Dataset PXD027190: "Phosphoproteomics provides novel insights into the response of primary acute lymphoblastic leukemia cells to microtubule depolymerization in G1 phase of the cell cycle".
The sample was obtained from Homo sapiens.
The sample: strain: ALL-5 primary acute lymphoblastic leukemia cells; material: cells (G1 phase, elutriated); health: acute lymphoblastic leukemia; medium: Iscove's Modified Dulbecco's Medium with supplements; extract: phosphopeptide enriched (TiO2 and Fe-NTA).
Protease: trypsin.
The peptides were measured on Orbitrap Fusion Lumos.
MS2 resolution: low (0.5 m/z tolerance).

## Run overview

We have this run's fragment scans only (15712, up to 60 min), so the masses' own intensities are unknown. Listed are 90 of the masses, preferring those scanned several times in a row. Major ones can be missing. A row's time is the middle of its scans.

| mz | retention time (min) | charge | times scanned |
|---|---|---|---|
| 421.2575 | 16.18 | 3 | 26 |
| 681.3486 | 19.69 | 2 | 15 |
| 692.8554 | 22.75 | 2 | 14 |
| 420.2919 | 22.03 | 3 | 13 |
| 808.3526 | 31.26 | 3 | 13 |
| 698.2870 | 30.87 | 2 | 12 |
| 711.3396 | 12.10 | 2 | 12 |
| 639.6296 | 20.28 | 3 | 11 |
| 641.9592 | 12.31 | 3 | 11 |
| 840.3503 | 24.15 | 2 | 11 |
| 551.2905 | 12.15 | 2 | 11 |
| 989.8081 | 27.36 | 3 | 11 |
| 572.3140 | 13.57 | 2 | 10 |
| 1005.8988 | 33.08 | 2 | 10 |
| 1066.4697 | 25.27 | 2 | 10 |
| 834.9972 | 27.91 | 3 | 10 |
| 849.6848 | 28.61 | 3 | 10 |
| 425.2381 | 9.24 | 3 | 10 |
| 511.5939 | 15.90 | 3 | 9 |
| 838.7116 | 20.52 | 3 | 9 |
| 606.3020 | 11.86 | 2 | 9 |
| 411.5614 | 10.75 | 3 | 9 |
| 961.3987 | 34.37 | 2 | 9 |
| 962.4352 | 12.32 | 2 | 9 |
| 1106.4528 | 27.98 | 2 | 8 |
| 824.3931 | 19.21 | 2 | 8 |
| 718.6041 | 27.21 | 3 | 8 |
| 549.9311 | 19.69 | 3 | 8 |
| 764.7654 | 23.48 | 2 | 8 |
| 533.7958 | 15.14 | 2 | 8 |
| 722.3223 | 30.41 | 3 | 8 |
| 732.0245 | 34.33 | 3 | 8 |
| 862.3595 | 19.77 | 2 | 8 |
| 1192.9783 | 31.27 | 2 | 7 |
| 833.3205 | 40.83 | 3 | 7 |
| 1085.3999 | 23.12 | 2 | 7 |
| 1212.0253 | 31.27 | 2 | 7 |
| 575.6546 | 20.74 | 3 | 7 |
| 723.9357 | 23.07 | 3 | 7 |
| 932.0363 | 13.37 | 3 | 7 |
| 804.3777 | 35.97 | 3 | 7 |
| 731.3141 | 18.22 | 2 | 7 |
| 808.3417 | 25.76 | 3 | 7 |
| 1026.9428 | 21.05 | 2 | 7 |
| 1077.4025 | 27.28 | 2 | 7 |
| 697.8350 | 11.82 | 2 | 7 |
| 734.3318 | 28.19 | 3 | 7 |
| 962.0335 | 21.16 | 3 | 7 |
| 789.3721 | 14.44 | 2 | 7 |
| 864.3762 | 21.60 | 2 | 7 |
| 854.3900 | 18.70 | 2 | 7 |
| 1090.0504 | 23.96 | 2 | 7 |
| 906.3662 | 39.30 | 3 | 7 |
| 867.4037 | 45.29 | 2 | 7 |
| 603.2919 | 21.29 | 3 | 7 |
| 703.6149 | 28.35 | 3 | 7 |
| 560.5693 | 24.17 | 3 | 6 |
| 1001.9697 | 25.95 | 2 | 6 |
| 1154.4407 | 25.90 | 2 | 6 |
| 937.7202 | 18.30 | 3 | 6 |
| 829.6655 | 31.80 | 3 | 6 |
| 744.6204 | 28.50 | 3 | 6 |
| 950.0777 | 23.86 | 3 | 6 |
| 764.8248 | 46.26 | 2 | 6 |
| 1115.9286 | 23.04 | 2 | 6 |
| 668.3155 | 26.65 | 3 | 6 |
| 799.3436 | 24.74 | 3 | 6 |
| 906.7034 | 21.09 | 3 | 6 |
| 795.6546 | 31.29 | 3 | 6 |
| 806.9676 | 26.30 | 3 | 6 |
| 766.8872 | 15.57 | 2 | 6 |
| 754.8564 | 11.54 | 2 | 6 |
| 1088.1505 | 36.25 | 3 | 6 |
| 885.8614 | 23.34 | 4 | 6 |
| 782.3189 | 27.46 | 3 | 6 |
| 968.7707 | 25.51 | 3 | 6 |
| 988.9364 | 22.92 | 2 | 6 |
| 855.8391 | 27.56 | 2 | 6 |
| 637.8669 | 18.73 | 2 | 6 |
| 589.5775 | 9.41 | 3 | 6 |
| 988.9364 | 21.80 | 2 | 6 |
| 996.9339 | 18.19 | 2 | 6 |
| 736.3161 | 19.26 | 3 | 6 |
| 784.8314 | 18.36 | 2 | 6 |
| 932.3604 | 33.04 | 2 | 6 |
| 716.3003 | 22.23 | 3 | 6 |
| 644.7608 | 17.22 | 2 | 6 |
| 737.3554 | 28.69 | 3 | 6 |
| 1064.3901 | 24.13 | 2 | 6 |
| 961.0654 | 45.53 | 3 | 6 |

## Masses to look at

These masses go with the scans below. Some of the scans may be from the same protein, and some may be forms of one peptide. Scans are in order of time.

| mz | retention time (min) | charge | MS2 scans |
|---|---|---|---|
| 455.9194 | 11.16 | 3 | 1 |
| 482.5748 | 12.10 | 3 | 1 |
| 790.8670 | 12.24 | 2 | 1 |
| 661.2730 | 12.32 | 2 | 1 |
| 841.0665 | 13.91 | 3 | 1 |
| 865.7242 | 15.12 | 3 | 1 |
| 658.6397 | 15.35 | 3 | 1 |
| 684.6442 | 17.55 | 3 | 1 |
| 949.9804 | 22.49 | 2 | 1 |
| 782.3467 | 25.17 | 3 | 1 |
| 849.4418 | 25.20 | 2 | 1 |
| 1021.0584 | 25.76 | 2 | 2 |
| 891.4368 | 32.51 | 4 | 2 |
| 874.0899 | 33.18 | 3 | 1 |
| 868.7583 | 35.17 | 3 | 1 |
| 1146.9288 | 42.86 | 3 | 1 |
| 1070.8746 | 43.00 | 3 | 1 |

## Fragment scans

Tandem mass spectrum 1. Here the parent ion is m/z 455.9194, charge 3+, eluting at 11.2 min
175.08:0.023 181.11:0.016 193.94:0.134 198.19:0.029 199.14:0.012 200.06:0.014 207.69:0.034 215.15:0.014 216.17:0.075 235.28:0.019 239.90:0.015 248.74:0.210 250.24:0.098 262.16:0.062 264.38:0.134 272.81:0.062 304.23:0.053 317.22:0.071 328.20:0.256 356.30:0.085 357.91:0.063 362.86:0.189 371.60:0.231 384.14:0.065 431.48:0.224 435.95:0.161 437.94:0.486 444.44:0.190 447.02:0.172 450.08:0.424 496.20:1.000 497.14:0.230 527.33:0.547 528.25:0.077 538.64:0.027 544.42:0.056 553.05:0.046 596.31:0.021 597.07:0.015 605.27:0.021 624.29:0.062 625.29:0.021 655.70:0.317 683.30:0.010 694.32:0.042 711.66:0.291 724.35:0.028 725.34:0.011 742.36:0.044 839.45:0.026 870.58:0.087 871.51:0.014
ID: (tmt)-SPLQSQPHSR - 99%
Source protein: Ena/VASP-like protein (EVL, Q9UI08)
Interpreted peaks: 175.08 [y1]; 248.74 [y4++]; 262.16 [y2]; 264.38 [b3++]; 317.22 [b1]; 328.20 [b4++]; 356.30 [y6++]; 362.86 [b5-H2O++]; 371.60 [b5++]; 435.95 [b6++]; 450.08 [precursor-H2O+++]; 496.20 [y4]; 497.14 [y4 isotope]; 527.33 [b3]; 528.25 [b3 isotope]; 553.05 [b8++]; 596.31 [b9++]; 624.29 [y5]; 625.29 [y5 isotope]; 655.70 [b4]; 694.32 [y6-NH3]; 742.36 [b5]; 839.45 [y7]; 870.58 [b6]; 871.51 [b6 isotope]

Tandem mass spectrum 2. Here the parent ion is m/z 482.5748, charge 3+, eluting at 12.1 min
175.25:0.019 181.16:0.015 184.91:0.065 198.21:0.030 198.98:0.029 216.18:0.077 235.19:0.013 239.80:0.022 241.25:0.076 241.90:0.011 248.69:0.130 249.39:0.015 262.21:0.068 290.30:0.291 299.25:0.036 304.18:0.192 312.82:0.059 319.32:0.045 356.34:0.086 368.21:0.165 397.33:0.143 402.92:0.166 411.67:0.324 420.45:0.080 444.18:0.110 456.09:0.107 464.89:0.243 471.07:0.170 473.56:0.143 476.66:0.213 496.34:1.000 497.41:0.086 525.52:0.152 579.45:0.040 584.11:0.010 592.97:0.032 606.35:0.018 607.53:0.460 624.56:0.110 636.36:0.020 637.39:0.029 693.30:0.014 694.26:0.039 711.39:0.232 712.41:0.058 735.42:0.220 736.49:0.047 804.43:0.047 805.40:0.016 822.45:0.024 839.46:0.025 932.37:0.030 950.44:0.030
Relative to scan 1, the neutral mass is about 79.97 Da heavier. The peaks in common include scan 1's y2, y4, y4++, y6++ and y7. Moved by the same mass, divided by the ion's charge: scan 1's b1 to 397.33, b3 to 607.53, b4 to 735.42, b4++ to 368.21, b5 to 822.45.
ID: (tmt)-S(ph)PLQSQPHSR - 99%
Source protein: Ena/VASP-like protein (EVL, Q9UI08)
Interpreted peaks: 248.69 [y4++]; 262.21 [y2]; 312.82 [y5++]; 356.34 [y6++]; 368.21 [b4++]; 397.33 [b1]; 402.92 [b5-H2O++]; 411.67 [b5++]; 420.45 [y7++]; 496.34 [y4]; 497.41 [y4 isotope]; 525.52 [y9++]; 579.45 [a3]; 592.97 [b8++]; 607.53 [b3]; 636.36 [b9++]; 637.39 [b4-H3PO4]; 711.39 [y6]; 712.41 [y6 isotope]; 735.42 [b4]; 736.49 [b4 isotope]; 804.43 [b5-H2O]; 822.45 [b5]; 839.46 [y7]; 950.44 [b6]

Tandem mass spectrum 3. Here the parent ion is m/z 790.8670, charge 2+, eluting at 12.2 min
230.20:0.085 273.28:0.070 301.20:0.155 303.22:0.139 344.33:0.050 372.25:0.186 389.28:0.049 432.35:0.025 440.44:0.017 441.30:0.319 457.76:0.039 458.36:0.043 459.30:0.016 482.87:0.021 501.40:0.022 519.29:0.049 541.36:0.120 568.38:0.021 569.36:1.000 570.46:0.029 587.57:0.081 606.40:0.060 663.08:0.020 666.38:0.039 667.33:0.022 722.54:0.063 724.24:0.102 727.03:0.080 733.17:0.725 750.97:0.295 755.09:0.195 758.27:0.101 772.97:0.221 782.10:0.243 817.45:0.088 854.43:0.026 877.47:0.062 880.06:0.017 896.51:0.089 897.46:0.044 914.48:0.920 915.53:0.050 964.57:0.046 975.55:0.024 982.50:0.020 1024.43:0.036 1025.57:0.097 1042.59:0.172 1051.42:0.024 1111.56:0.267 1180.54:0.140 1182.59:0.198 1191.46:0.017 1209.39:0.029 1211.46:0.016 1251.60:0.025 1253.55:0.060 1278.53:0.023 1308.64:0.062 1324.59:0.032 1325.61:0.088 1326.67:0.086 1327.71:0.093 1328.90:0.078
ID: (tmt)-AAS(ph)QPPNSSEAGR - 99%
Source protein: Ena/VASP-like protein (EVL, Q9UI08)
Interpreted peaks: 273.28 [a1]; 301.20 [b1]; 303.22 [y3]; 344.33 [a2]; 372.25 [b2]; 432.35 [y4]; 441.30 [b3-H3PO4]; 457.76 [y9++]; 501.40 [y5-H2O]; 519.29 [y5]; 569.36 [b4-H3PO4]; 570.46 [b4-H3PO4 isotope]; 606.40 [y6]; 666.38 [b5-H3PO4]; 667.33 [b4]; 782.10 [precursor-H2O++]; 817.45 [y8]; 877.47 [b7-H3PO4]; 896.51 [y9-H2O]; 914.48 [y9]; 915.53 [y9 isotope]; 964.57 [b8-H3PO4]; 975.55 [b7]; 1024.43 [y10-H2O]; 1025.57 [y10-NH3]; 1042.59 [y10]; 1111.56 [y11-H3PO4]; 1180.54 [b10-H3PO4]; 1182.59 [y12-H3PO4]; 1191.46 [y11-H2O]; 1209.39 [y11]; 1251.60 [b11-H3PO4]; 1278.53 [b10]; 1308.64 [b12-H3PO4]

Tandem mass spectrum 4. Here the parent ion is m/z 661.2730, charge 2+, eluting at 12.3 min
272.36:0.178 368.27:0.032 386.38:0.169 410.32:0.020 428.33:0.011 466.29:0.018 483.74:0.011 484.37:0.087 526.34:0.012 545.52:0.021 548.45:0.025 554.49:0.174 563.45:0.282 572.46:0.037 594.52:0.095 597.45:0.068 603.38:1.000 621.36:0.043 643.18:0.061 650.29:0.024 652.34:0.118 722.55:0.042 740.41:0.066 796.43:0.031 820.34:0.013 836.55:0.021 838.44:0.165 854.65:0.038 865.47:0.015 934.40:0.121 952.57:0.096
ID: (tmt)-SS(ph)PSGASS(ph)PR - 65% or (tmt)-SS(ph)PSGAS(ph)SPR - 20% or (tmt)-S(ph)SPSGASS(ph)PR - 5%
Too few site-determining ions to place the modification firmly.
Source protein: E3 ubiquitin-protein ligase MYCBP2 (MYCBP2, O75592)
Interpreted peaks (best match): 272.36 [y2]; 386.38 [b2-H3PO4]; 428.33 [y4-H3PO4]; 466.29 [b2-H2O]; 484.37 [b2]; 526.34 [y4]; 563.45 [b3-H2O]; 597.45 [y5]; 650.29 [b4-H2O]; 652.34 [precursor-H2O++]; 740.41 [y8-H3PO4]; 796.43 [b6]; 838.44 [y8]; 865.47 [b7-H2O]; 952.57 [b8-H3PO4]

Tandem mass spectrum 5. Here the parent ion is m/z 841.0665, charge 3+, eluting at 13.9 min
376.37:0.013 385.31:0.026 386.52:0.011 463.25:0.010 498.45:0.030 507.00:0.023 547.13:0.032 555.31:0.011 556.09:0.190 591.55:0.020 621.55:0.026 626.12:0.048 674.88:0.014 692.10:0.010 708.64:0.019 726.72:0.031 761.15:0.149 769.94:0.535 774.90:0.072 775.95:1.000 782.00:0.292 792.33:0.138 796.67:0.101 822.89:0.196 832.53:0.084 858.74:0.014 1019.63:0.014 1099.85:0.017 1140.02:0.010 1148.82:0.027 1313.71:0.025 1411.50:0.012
ID: (tmt)-RVQRPEDAS(ph)GGSS(ph)PSGTSK(tmt) - 65% or (tmt)-RVQRPEDASGGS(ph)S(ph)PSGTSK(tmt) - 15% or (tmt)-RVQRPEDAS(ph)GGS(ph)SPSGTSK(tmt) - 10%
Too few site-determining ions to place the modification firmly.
Source protein: Ena/VASP-like protein (EVL, Q9UI08)
Interpreted peaks (best match): 385.31 [b4++]; 498.45 [b6++]; 556.09 [b7++]; 591.55 [b8++]; 621.55 [y4]; 626.12 [b9-H3PO4++]; 726.72 [b12-H3PO4++]; 769.94 [b4]; 1313.71 [y12-H3PO4]

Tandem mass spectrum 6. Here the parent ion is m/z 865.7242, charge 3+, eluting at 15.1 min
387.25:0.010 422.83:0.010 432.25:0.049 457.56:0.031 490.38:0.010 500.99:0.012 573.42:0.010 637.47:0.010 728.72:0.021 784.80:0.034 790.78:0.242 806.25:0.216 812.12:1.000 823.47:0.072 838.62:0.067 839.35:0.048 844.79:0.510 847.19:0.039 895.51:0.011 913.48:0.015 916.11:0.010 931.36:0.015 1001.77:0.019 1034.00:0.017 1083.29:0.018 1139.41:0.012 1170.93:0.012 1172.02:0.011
ID: (tmt)-SDANRASS(ph)GGGGGGLM(ox)EEM(ox)NK(tmt) - 50% or (tmt)-SDANRAS(ph)SGGGGGGLM(ox)EEM(ox)NK(tmt) - 45%
Too few site-determining ions to place the modification firmly.
Source protein: Ena/VASP-like protein (EVL, Q9UI08)
Interpreted peaks (best match): 432.25 [b2]; 728.72 [b15-H3PO4++]; 844.79 [b6]

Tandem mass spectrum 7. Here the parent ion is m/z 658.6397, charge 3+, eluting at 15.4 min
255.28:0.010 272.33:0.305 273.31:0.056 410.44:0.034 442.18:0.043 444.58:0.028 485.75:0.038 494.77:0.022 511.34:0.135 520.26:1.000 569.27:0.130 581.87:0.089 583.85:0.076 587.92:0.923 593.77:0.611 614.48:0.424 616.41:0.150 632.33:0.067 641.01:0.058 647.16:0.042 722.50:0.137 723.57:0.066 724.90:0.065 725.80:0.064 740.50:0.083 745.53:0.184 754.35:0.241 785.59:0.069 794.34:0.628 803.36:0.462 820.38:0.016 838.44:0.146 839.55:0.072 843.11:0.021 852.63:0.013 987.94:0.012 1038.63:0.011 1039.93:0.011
ID: (tmt)-TLPANRSS(ph)PSGASS(ph)PR - 70% or (tmt)-TLPANRS(ph)SPSGASS(ph)PR - 5%
Too few site-determining ions to place the modification firmly.
Source protein: E3 ubiquitin-protein ligase MYCBP2 (MYCBP2, O75592), if the peptide is right
Interpreted peaks (best match): 272.33 [y2]; 511.34 [y14+++]; 520.26 [b8-H3PO4++]; 569.27 [b8++]; 724.90 [b12++]; 740.50 [y8-H3PO4]; 803.36 [b14-H3PO4++]; 838.44 [y8]; 839.55 [y8 isotope]; 843.11 [b14-H2O++]; 1038.63 [b8-H3PO4]

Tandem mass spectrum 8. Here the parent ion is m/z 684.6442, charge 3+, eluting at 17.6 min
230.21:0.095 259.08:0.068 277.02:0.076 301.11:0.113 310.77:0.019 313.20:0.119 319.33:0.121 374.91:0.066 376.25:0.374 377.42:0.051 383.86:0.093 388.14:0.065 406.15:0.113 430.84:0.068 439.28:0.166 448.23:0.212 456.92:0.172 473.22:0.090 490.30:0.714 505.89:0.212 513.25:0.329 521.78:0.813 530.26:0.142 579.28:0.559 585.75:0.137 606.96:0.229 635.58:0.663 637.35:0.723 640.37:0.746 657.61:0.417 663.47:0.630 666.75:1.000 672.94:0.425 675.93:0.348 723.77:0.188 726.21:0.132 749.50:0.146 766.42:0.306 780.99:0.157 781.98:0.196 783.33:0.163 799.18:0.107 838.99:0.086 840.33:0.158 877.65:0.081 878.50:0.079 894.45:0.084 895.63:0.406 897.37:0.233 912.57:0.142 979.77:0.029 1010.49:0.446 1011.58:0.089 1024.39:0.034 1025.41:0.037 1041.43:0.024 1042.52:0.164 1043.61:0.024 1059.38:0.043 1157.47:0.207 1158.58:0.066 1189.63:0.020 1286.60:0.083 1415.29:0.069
ID: (tmt)-ASS(ph)GGGGGGLM(ox)EEM(ox)NK(tmt) - 85% or (tmt)-AS(ph)SGGGGGGLM(ox)EEM(ox)NK(tmt) - 15%
Too few site-determining ions to place the modification firmly.
Source protein: Ena/VASP-like protein (EVL, Q9UI08)
Interpreted peaks (best match): 301.11 [b1]; 319.33 [y3++]; 376.25 [y1]; 377.42 [y1 isotope]; 383.86 [y4++]; 388.14 [b2]; 448.23 [y5++]; 456.92 [b10-H3PO4++]; 473.22 [y2-NH3]; 490.30 [y2]; 505.89 [b10++]; 521.78 [y6++]; 530.26 [b11-H3PO4++]; 579.28 [b11++]; 606.96 [y8++]; 635.58 [y9++]; 637.35 [y3]; 726.21 [b6]; 749.50 [y13++]; 766.42 [y4]; 781.98 [b14++]; 783.33 [b7]; 838.99 [b15++]; 840.33 [b8]; 895.63 [y5]; 897.37 [b9]; 912.57 [b10-H3PO4]; 1010.49 [b10]; 1011.58 [b10 isotope]; 1024.39 [y6-H2O]; 1025.41 [y6-NH3]; 1042.52 [y6]; 1043.61 [y6 isotope]; 1059.38 [b11-H3PO4]; 1157.47 [b11]; 1158.58 [b11 isotope]; 1286.60 [b12]

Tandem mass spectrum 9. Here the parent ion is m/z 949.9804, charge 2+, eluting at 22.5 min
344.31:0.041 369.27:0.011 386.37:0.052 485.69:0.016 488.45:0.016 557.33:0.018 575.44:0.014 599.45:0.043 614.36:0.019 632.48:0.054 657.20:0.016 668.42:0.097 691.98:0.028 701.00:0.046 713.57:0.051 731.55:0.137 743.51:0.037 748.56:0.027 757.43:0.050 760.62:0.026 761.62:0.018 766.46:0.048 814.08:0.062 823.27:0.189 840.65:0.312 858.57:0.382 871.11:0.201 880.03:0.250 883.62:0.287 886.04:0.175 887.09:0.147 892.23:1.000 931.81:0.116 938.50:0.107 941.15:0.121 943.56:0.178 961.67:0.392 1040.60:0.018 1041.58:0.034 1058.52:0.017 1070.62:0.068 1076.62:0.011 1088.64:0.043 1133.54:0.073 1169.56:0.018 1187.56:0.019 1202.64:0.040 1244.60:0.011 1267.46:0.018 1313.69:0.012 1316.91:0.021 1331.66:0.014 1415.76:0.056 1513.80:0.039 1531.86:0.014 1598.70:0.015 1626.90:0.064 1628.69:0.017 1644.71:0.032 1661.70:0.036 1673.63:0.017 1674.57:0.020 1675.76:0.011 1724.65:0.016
ID: (tmt)-RVNS(ph)GDTEVGSSLLR - 90% or (tmt)-RVNSGDTEVGS(ph)SLLR - 5%
Too few site-determining ions to place the modification firmly.
Source protein: E3 ubiquitin-protein ligase MYCBP2 (MYCBP2, O75592)
Interpreted peaks (best match): 386.37 [b1]; 488.45 [y4]; 575.44 [y5]; 599.45 [b3]; 632.48 [y6]; 668.42 [b4-H3PO4]; 701.00 [b12-H3PO4++]; 713.57 [y7-H2O]; 731.55 [y7]; 748.56 [b4-H2O]; 766.46 [b4]; 814.08 [b14-H3PO4++]; 840.65 [b6-H3PO4]; 938.50 [b6]; 941.15 [precursor-H2O++]; 943.56 [y9-H2O]; 961.67 [y9]; 1070.62 [b8-H3PO4]; 1133.54 [y11]; 1202.64 [y12-H3PO4]; 1313.69 [b11-H3PO4]; 1316.91 [y13-H3PO4]; 1415.76 [y14-H3PO4]; 1626.90 [b14-H3PO4]

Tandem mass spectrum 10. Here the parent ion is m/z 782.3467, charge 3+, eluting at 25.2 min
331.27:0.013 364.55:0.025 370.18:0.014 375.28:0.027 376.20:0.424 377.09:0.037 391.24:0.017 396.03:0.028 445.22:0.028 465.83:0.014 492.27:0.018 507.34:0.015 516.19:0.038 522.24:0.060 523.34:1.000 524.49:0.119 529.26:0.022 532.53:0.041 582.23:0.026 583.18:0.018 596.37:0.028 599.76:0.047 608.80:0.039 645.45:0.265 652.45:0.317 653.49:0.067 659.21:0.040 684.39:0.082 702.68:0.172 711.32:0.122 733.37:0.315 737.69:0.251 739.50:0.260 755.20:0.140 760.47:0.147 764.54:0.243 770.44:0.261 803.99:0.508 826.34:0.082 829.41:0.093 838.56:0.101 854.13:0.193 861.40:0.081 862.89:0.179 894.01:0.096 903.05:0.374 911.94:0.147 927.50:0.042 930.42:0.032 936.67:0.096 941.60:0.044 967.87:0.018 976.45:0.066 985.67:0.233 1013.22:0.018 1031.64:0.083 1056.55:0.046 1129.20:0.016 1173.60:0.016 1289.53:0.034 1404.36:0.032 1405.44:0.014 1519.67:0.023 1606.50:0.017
ID: (tmt)-TNSLTDS(ph)TC(cam)DDSSEFK(tmt) - 95%
Source protein: E3 ubiquitin-protein ligase MYCBP2 (MYCBP2, O75592)
Interpreted peaks: 331.27 [b1]; 376.20 [y1]; 377.09 [y1 isotope]; 445.22 [b2]; 516.19 [b8-H3PO4++]; 523.34 [y2]; 524.49 [y2 isotope]; 532.53 [b3]; 596.37 [b9-H3PO4++]; 608.80 [y8++]; 645.45 [b4]; 652.45 [y3]; 653.49 [y3 isotope]; 659.21 [y9++]; 702.68 [b10++]; 711.32 [b11-H3PO4++]; 739.50 [y4]; 755.20 [b12-H3PO4++]; 760.47 [b11++]; 803.99 [b12++]; 826.34 [y5]; 838.56 [b13-H2O++]; 861.40 [b6]; 862.89 [b14-H3PO4++]; 903.05 [b14-H2O++]; 911.94 [b14++]; 930.42 [b7-H3PO4]; 936.67 [b15-H3PO4++]; 941.60 [y6]; 976.45 [b15-H2O++]; 985.67 [b15++]; 1031.64 [b8-H3PO4]; 1056.55 [y7]; 1289.53 [b9]; 1519.67 [b11]

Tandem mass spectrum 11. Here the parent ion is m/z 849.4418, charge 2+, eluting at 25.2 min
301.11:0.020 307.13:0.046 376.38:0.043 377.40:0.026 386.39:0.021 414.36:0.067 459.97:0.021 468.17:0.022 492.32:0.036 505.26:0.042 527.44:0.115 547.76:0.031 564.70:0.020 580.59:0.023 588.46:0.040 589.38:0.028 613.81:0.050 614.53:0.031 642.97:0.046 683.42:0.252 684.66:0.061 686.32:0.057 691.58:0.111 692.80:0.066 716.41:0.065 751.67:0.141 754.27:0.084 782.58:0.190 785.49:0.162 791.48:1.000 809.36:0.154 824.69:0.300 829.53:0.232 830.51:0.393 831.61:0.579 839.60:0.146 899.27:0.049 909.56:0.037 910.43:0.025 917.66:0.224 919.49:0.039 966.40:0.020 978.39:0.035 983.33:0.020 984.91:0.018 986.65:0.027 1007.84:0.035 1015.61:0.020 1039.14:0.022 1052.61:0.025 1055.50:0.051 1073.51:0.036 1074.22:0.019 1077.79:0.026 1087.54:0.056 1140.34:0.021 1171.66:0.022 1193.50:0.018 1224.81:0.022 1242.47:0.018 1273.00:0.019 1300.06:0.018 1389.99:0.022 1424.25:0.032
ID: (tmt)-ALLSS(ph)PEGEEK(tmt) - 95%
Source protein: E3 ubiquitin-protein ligase MYCBP2 (MYCBP2, O75592)
Interpreted peaks: 376.38 [y1]; 386.39 [a2]; 414.36 [b2]; 505.26 [y2]; 527.44 [b3]; 614.53 [b4]; 642.97 [y9++]; 683.42 [b5-H3PO4]; 691.58 [y4]; 909.56 [b7-H3PO4]; 910.43 [b7-H3PO4 isotope]; 917.66 [y6]; 986.65 [y7-H3PO4]; 1073.51 [y8-H3PO4]; 1171.66 [y8]; 1224.81 [b10-H3PO4]

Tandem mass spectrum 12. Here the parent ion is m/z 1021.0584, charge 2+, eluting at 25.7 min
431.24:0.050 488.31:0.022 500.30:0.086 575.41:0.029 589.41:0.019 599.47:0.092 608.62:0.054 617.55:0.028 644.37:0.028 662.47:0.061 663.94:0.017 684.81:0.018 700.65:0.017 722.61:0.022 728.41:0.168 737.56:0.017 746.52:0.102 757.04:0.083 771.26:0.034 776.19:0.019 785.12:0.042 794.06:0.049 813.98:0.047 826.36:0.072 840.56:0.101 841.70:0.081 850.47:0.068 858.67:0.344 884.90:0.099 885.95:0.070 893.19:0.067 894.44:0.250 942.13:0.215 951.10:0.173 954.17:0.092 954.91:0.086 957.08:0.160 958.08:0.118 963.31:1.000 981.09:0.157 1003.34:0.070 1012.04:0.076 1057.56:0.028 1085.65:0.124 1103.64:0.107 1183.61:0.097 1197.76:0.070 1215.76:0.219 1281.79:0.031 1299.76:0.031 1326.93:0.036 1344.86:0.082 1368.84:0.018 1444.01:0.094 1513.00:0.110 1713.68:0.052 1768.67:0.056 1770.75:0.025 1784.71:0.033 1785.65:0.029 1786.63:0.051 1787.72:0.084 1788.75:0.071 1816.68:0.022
ID: (tmt)-SNS(ph)VEK(tmt)PVSSILSR - 95%
Source protein: Ena/VASP-like protein (EVL, Q9UI08)
Interpreted peaks: 431.24 [b2]; 488.31 [y4]; 500.30 [b3-H3PO4]; 575.41 [y5]; 599.47 [b4-H3PO4]; 608.62 [y9++]; 644.37 [y6-H2O]; 662.47 [y6]; 722.61 [y11++]; 728.41 [b5-H3PO4]; 757.04 [y12-H3PO4++]; 785.12 [b11-H3PO4++]; 813.98 [y13-H3PO4++]; 826.36 [b5]; 840.56 [y8-H2O]; 858.67 [y8]; 1012.04 [precursor-H2O++]; 1085.65 [b6-H3PO4]; 1183.61 [b6]; 1197.76 [y9-H2O]; 1215.76 [y9]; 1281.79 [b8-H3PO4]; 1326.93 [y10-H2O]; 1344.86 [y10]; 1368.84 [b9-H3PO4]; 1444.01 [y11]; 1513.00 [y12-H3PO4]

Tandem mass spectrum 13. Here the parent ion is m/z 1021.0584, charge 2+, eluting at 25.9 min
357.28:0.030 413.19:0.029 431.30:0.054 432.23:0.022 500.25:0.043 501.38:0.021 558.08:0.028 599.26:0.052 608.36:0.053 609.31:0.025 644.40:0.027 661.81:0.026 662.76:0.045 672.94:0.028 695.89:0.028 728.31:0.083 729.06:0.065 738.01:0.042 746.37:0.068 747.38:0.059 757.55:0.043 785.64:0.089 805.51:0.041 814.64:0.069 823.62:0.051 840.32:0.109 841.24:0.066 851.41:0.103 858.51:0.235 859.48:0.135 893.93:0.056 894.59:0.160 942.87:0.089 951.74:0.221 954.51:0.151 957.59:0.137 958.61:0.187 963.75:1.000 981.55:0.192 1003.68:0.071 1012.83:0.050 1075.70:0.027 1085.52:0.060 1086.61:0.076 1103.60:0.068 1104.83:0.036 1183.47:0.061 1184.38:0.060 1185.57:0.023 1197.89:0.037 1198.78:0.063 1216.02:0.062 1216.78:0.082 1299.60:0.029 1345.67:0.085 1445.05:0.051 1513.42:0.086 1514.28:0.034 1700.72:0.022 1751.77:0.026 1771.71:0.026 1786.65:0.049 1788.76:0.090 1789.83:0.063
The same precursor as scan 12 and at about the same time. Shared peaks include scan 12's b2, b6, y8 and y9++.
ID: (tmt)-SNS(ph)VEK(tmt)PVSSILSR - 60% or (tmt)-SNSVEK(tmt)PVSSILS(ph)R - 10% or (tmt)-S(ph)NSVEK(tmt)PVSSILSR - 10%
Too few site-determining ions to place the modification firmly.
Source protein: Ena/VASP-like protein (EVL, Q9UI08), if the peptide is right
Interpreted peaks (best match): 357.28 [y3-H2O]; 413.19 [b2-H2O]; 431.30 [b2]; 432.23 [b2 isotope]; 500.25 [b3-H3PO4]; 599.26 [b4-H3PO4]; 608.36 [y9++]; 644.40 [y6-H2O]; 672.94 [y10++]; 728.31 [b5-H3PO4]; 858.51 [y8]; 859.48 [y8 isotope]; 1085.52 [b6-H3PO4]; 1183.47 [b6]; 1197.89 [y9-H2O]; 1198.78 [y9-NH3]

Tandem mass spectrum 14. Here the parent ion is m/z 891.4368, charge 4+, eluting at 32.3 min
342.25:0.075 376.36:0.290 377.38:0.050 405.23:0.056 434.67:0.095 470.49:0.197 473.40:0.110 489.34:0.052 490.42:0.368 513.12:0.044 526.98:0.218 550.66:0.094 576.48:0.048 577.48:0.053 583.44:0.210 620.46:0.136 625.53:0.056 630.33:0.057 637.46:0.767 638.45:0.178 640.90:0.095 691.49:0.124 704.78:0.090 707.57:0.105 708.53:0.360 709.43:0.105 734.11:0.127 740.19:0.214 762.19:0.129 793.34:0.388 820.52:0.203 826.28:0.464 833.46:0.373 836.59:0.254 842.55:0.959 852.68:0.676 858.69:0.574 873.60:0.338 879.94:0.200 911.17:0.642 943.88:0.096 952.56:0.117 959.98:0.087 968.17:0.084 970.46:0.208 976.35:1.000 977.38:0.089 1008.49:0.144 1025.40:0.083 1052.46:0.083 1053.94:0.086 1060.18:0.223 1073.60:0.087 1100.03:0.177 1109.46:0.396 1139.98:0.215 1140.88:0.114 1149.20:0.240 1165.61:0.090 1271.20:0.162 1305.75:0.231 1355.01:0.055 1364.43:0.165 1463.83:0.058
ID: (tmt)-HEDEQALLDQNSQT(ph)PPPSPFSVQAFNK(tmt) - 45% or (tmt)-HEDEQALLDQNS(ph)QTPPPSPFSVQAFNK(tmt) - 45%
Too few site-determining ions to place the modification firmly.
Source protein: E3 ubiquitin-protein ligase MYCBP2 (MYCBP2, O75592)
Interpreted peaks (best match): 376.36 [y1]; 377.38 [y1 isotope]; 470.49 [b6++]; 473.40 [y2-NH3]; 490.42 [y2]; 526.98 [b7++]; 583.44 [b8++ or a3]; 620.46 [y3-NH3]; 637.46 [y3]; 638.45 [y3 isotope]; 640.90 [b9++]; 691.49 [y4-NH3]; 708.53 [y4]; 709.43 [y4 isotope]; 762.19 [b11++]; 836.59 [y5]; 911.17 [b14-H3PO4++]; 959.98 [b14++]; 1008.49 [b15++]; 1052.46 [b7]; 1100.03 [b18-H3PO4++]; 1149.20 [b18++]; 1165.61 [b8]; 1271.20 [b20++]; 1305.75 [b21-H2O++]; 1364.43 [b22++]; 1463.83 [b24++]

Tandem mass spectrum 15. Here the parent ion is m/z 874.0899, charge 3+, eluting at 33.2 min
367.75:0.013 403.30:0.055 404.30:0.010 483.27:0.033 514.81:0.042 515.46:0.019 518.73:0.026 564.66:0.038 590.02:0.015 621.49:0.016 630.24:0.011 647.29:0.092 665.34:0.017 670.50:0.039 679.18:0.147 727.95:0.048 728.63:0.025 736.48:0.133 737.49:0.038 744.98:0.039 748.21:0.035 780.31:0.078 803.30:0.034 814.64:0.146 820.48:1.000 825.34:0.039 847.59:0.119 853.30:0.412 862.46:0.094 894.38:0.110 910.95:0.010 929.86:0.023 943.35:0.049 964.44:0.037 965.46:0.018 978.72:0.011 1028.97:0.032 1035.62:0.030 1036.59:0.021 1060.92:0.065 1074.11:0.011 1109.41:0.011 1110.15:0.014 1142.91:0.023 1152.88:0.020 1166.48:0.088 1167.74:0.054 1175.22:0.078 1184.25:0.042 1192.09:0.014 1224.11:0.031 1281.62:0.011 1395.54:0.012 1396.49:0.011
ID: (tmt)-M(ox)K(tmt)PAGS(ph)VNDMALDAFDLDR - 99%
Source protein: Ena/VASP-like protein (EVL, Q9UI08)
Interpreted peaks: 403.30 [y3]; 404.30 [y3 isotope]; 514.81 [b6-H3PO4++]; 564.66 [b7-H3PO4++]; 647.29 [y5-H2O]; 670.50 [b8++]; 679.18 [b9-H3PO4++]; 727.95 [b9++]; 736.48 [y6]; 737.49 [y6 isotope]; 748.21 [y13++]; 780.31 [b11-H3PO4++]; 814.64 [b3-NH3]; 894.38 [b13-H3PO4++]; 929.86 [b14-H3PO4++]; 964.44 [y8]; 965.46 [y8 isotope]; 1035.62 [y9]; 1036.59 [y9 isotope]; 1060.92 [b16-H3PO4++]; 1166.48 [y10]; 1281.62 [y11]

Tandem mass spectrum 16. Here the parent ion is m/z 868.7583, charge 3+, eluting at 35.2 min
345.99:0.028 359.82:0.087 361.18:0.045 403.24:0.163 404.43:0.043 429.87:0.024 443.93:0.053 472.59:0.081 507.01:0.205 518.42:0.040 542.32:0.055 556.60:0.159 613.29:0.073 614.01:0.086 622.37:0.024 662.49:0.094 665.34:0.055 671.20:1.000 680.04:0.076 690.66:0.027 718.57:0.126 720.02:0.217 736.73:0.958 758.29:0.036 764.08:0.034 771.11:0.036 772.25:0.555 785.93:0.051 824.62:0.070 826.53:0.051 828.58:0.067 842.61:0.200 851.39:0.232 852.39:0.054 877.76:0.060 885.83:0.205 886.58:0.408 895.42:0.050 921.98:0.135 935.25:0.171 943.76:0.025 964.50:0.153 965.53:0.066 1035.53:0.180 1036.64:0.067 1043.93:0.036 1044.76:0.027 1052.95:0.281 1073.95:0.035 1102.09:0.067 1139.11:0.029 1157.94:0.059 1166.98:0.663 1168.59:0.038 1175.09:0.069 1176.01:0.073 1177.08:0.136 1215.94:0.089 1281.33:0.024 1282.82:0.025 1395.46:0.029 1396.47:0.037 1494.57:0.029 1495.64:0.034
Against scan 15, the neutral mass is about 15.99 Da lighter. Shared peaks include scan 15's y3, y8 and y9. Shifted by that mass, divided by the ion's charge: scan 15's b8++ to 662.49, b9++ to 720.02.
ID: (tmt)-MK(tmt)PAGS(ph)VNDMALDAFDLDR - 99%
Source protein: Ena/VASP-like protein (EVL, Q9UI08)
Interpreted peaks: 359.82 [b2++]; 361.18 [b1]; 403.24 [y3]; 404.43 [y3 isotope]; 443.93 [b4++]; 472.59 [b5++]; 507.01 [b6-H3PO4++]; 556.60 [b7-H3PO4++]; 613.29 [b8-H3PO4++]; 662.49 [b8++]; 665.34 [y5]; 671.20 [b9-H3PO4++]; 718.57 [b2]; 720.02 [b9++]; 736.73 [b10-H3PO4++]; 772.25 [b11-H3PO4++]; 828.58 [b12-H3PO4++]; 851.39 [y7]; 852.39 [y7 isotope]; 886.58 [b4]; 921.98 [b14-H3PO4++]; 935.25 [b13++]; 964.50 [y8]; 965.53 [y8 isotope]; 1035.53 [y9]; 1036.64 [y9 isotope]; 1043.93 [b15++]; 1052.95 [b16-H3PO4++]; 1166.98 [b18-H3PO4++]; 1215.94 [b18++]; 1494.57 [y13]

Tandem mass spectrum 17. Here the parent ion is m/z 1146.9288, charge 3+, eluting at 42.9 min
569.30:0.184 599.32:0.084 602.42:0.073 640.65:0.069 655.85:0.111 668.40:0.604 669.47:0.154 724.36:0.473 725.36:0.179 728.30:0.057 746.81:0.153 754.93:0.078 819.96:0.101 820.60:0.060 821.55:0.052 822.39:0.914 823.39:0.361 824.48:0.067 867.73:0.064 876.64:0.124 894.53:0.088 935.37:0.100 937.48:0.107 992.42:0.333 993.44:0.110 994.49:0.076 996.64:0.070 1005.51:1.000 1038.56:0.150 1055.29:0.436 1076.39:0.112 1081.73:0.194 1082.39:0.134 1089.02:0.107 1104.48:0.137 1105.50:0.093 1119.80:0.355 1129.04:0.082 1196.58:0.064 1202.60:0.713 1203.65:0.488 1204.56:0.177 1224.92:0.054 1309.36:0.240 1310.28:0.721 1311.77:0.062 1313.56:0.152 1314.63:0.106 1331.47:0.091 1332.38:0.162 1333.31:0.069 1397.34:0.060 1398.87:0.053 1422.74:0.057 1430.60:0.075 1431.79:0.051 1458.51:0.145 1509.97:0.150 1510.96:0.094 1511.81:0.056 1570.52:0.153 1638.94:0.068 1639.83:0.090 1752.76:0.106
ID: (tmt)-GPGQVPTATSALSLELQEVEPLGLPQAS(ph)PSR - 80% or (tmt)-GPGQVPTATSALSLELQEVEPLGLPQASPS(ph)R - 15%
Too few site-determining ions to place the modification firmly.
Source protein: Enhancer of mRNA-decapping protein 4 (EDC4, Q6P2E9)
Interpreted peaks (best match): 569.30 [b4]; 668.40 [b5]; 669.47 [b5 isotope]; 724.36 [y7-H3PO4]; 819.96 [b15++]; 822.39 [y7]; 823.39 [y7 isotope]; 867.73 [b16-H2O++]; 876.64 [b16++]; 894.53 [y9-H3PO4]; 935.37 [y8]; 937.48 [b8]; 992.42 [y9]; 993.44 [y9 isotope]; 1005.51 [b18++]; 1038.56 [b9]; 1105.50 [y10]; 1196.58 [b11]; 1202.60 [y11]; 1203.65 [y11 isotope]; 1309.36 [b24++]; 1313.56 [y12-H2O]; 1430.60 [y13]; 1431.79 [y13 isotope]; 1509.97 [b14]; 1510.96 [b14 isotope]; 1638.94 [b15]

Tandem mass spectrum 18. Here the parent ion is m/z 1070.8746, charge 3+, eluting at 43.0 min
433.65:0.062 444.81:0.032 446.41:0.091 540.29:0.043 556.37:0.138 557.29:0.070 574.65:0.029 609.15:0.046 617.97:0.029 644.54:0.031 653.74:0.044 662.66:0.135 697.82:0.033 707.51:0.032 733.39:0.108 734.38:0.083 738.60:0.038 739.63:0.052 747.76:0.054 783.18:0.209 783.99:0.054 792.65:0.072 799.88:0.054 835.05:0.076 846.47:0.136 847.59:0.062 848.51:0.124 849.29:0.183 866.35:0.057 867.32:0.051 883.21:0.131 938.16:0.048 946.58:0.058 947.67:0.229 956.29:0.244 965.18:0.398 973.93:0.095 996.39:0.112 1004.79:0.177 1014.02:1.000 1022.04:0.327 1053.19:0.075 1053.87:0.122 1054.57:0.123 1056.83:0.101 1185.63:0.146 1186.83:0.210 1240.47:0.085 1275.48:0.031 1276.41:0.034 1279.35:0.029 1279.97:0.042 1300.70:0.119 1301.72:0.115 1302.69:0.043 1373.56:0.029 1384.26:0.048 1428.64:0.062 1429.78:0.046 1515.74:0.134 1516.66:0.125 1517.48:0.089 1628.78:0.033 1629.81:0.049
ID: (tmt)-TRS(ph)PDVISSASTALSQDIPEIASEALSR - 85% or (tmt)-T(ph)RSPDVISSASTALSQDIPEIASEALSR - 10%
Too few site-determining ions to place the modification firmly.
Source protein: Enhancer of mRNA-decapping protein 4 (EDC4, Q6P2E9)
Interpreted peaks (best match): 446.41 [y4]; 556.37 [b3-H3PO4]; 662.66 [b10++]; 707.51 [b12-H3PO4++]; 733.39 [y7]; 846.47 [y8]; 847.59 [y8 isotope]; 848.51 [b14++]; 849.29 [b5-NH3]; 866.35 [b5]; 883.21 [b15-H2O++]; 956.29 [b16++]; 1054.57 [y10-H2O]; 1185.63 [y11]; 1279.35 [y25++]; 1300.70 [y12]; 1301.72 [y12 isotope]; 1428.64 [y13]; 1429.78 [y13 isotope]; 1515.74 [y14]; 1516.66 [y14 isotope]; 1628.78 [y15]

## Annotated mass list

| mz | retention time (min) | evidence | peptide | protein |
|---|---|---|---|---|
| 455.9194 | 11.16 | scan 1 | (tmt)-SPLQSQPHSR | EVL |
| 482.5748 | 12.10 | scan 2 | (tmt)-S(ph)PLQSQPHSR | EVL |
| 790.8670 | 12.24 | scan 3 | (tmt)-AAS(ph)QPPNSSEAGR | EVL |
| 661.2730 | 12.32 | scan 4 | (tmt)-SS(ph)PSGASS(ph)PR (site uncertain) | MYCBP2 |
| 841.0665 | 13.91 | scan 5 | (tmt)-RVQRPEDAS(ph)GGSS(ph)PSGTSK(tmt) (site uncertain) | EVL |
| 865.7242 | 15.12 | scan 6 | (tmt)-SDANRASS(ph)GGGGGGLM(ox)EEM(ox)NK(tmt) (site uncertain) | EVL |
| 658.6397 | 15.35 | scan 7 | (tmt)-TLPANRSS(ph)PSGASS(ph)PR (uncertain) | MYCBP2, if the peptide is right |
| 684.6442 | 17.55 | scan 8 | (tmt)-ASS(ph)GGGGGGLM(ox)EEM(ox)NK(tmt) (site uncertain) | EVL |
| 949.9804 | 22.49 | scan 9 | (tmt)-RVNS(ph)GDTEVGSSLLR (site uncertain) | MYCBP2 |
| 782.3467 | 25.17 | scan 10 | (tmt)-TNSLTDS(ph)TC(cam)DDSSEFK(tmt) | MYCBP2 |
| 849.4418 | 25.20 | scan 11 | (tmt)-ALLSS(ph)PEGEEK(tmt) | MYCBP2 |
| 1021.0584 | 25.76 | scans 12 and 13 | (tmt)-SNS(ph)VEK(tmt)PVSSILSR | EVL |
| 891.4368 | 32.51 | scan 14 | (tmt)-HEDEQALLDQNSQT(ph)PPPSPFSVQAFNK(tmt) (site uncertain) | MYCBP2 |
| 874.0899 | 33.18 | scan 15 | (tmt)-M(ox)K(tmt)PAGS(ph)VNDMALDAFDLDR | EVL |
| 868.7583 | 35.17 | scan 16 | (tmt)-MK(tmt)PAGS(ph)VNDMALDAFDLDR | EVL |
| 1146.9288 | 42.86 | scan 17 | (tmt)-GPGQVPTATSALSLELQEVEPLGLPQAS(ph)PSR (site uncertain) | EDC4 |
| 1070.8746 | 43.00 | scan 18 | (tmt)-TRS(ph)PDVISSASTALSQDIPEIASEALSR (site uncertain) | EDC4 |

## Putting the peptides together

- Scans 1, 2, 3, 5, 6, 8, 12, 15 and 16: 7 peptides of Ena/VASP-like protein (EVL, Q9UI08). These scans cover residues 234-273, 311-323, 329-342 and 354-382 of its 416 residues. Scan 13 may belong here too.
- Scans 4, 9, 10, 11 and 14: 5 peptides of E3 ubiquitin-protein ligase MYCBP2 (MYCBP2, O75592). These scans cover residues 2670-2696, 2832-2841, 2943-2958, 3502-3516 and 3928-3938 of its 4678 residues. Scan 7 may belong here too.
- Scans 17 and 18: 2 peptides of Enhancer of mRNA-decapping protein 4 (EDC4, Q6P2E9). These scans cover residues 696-754 of its 1401 residues.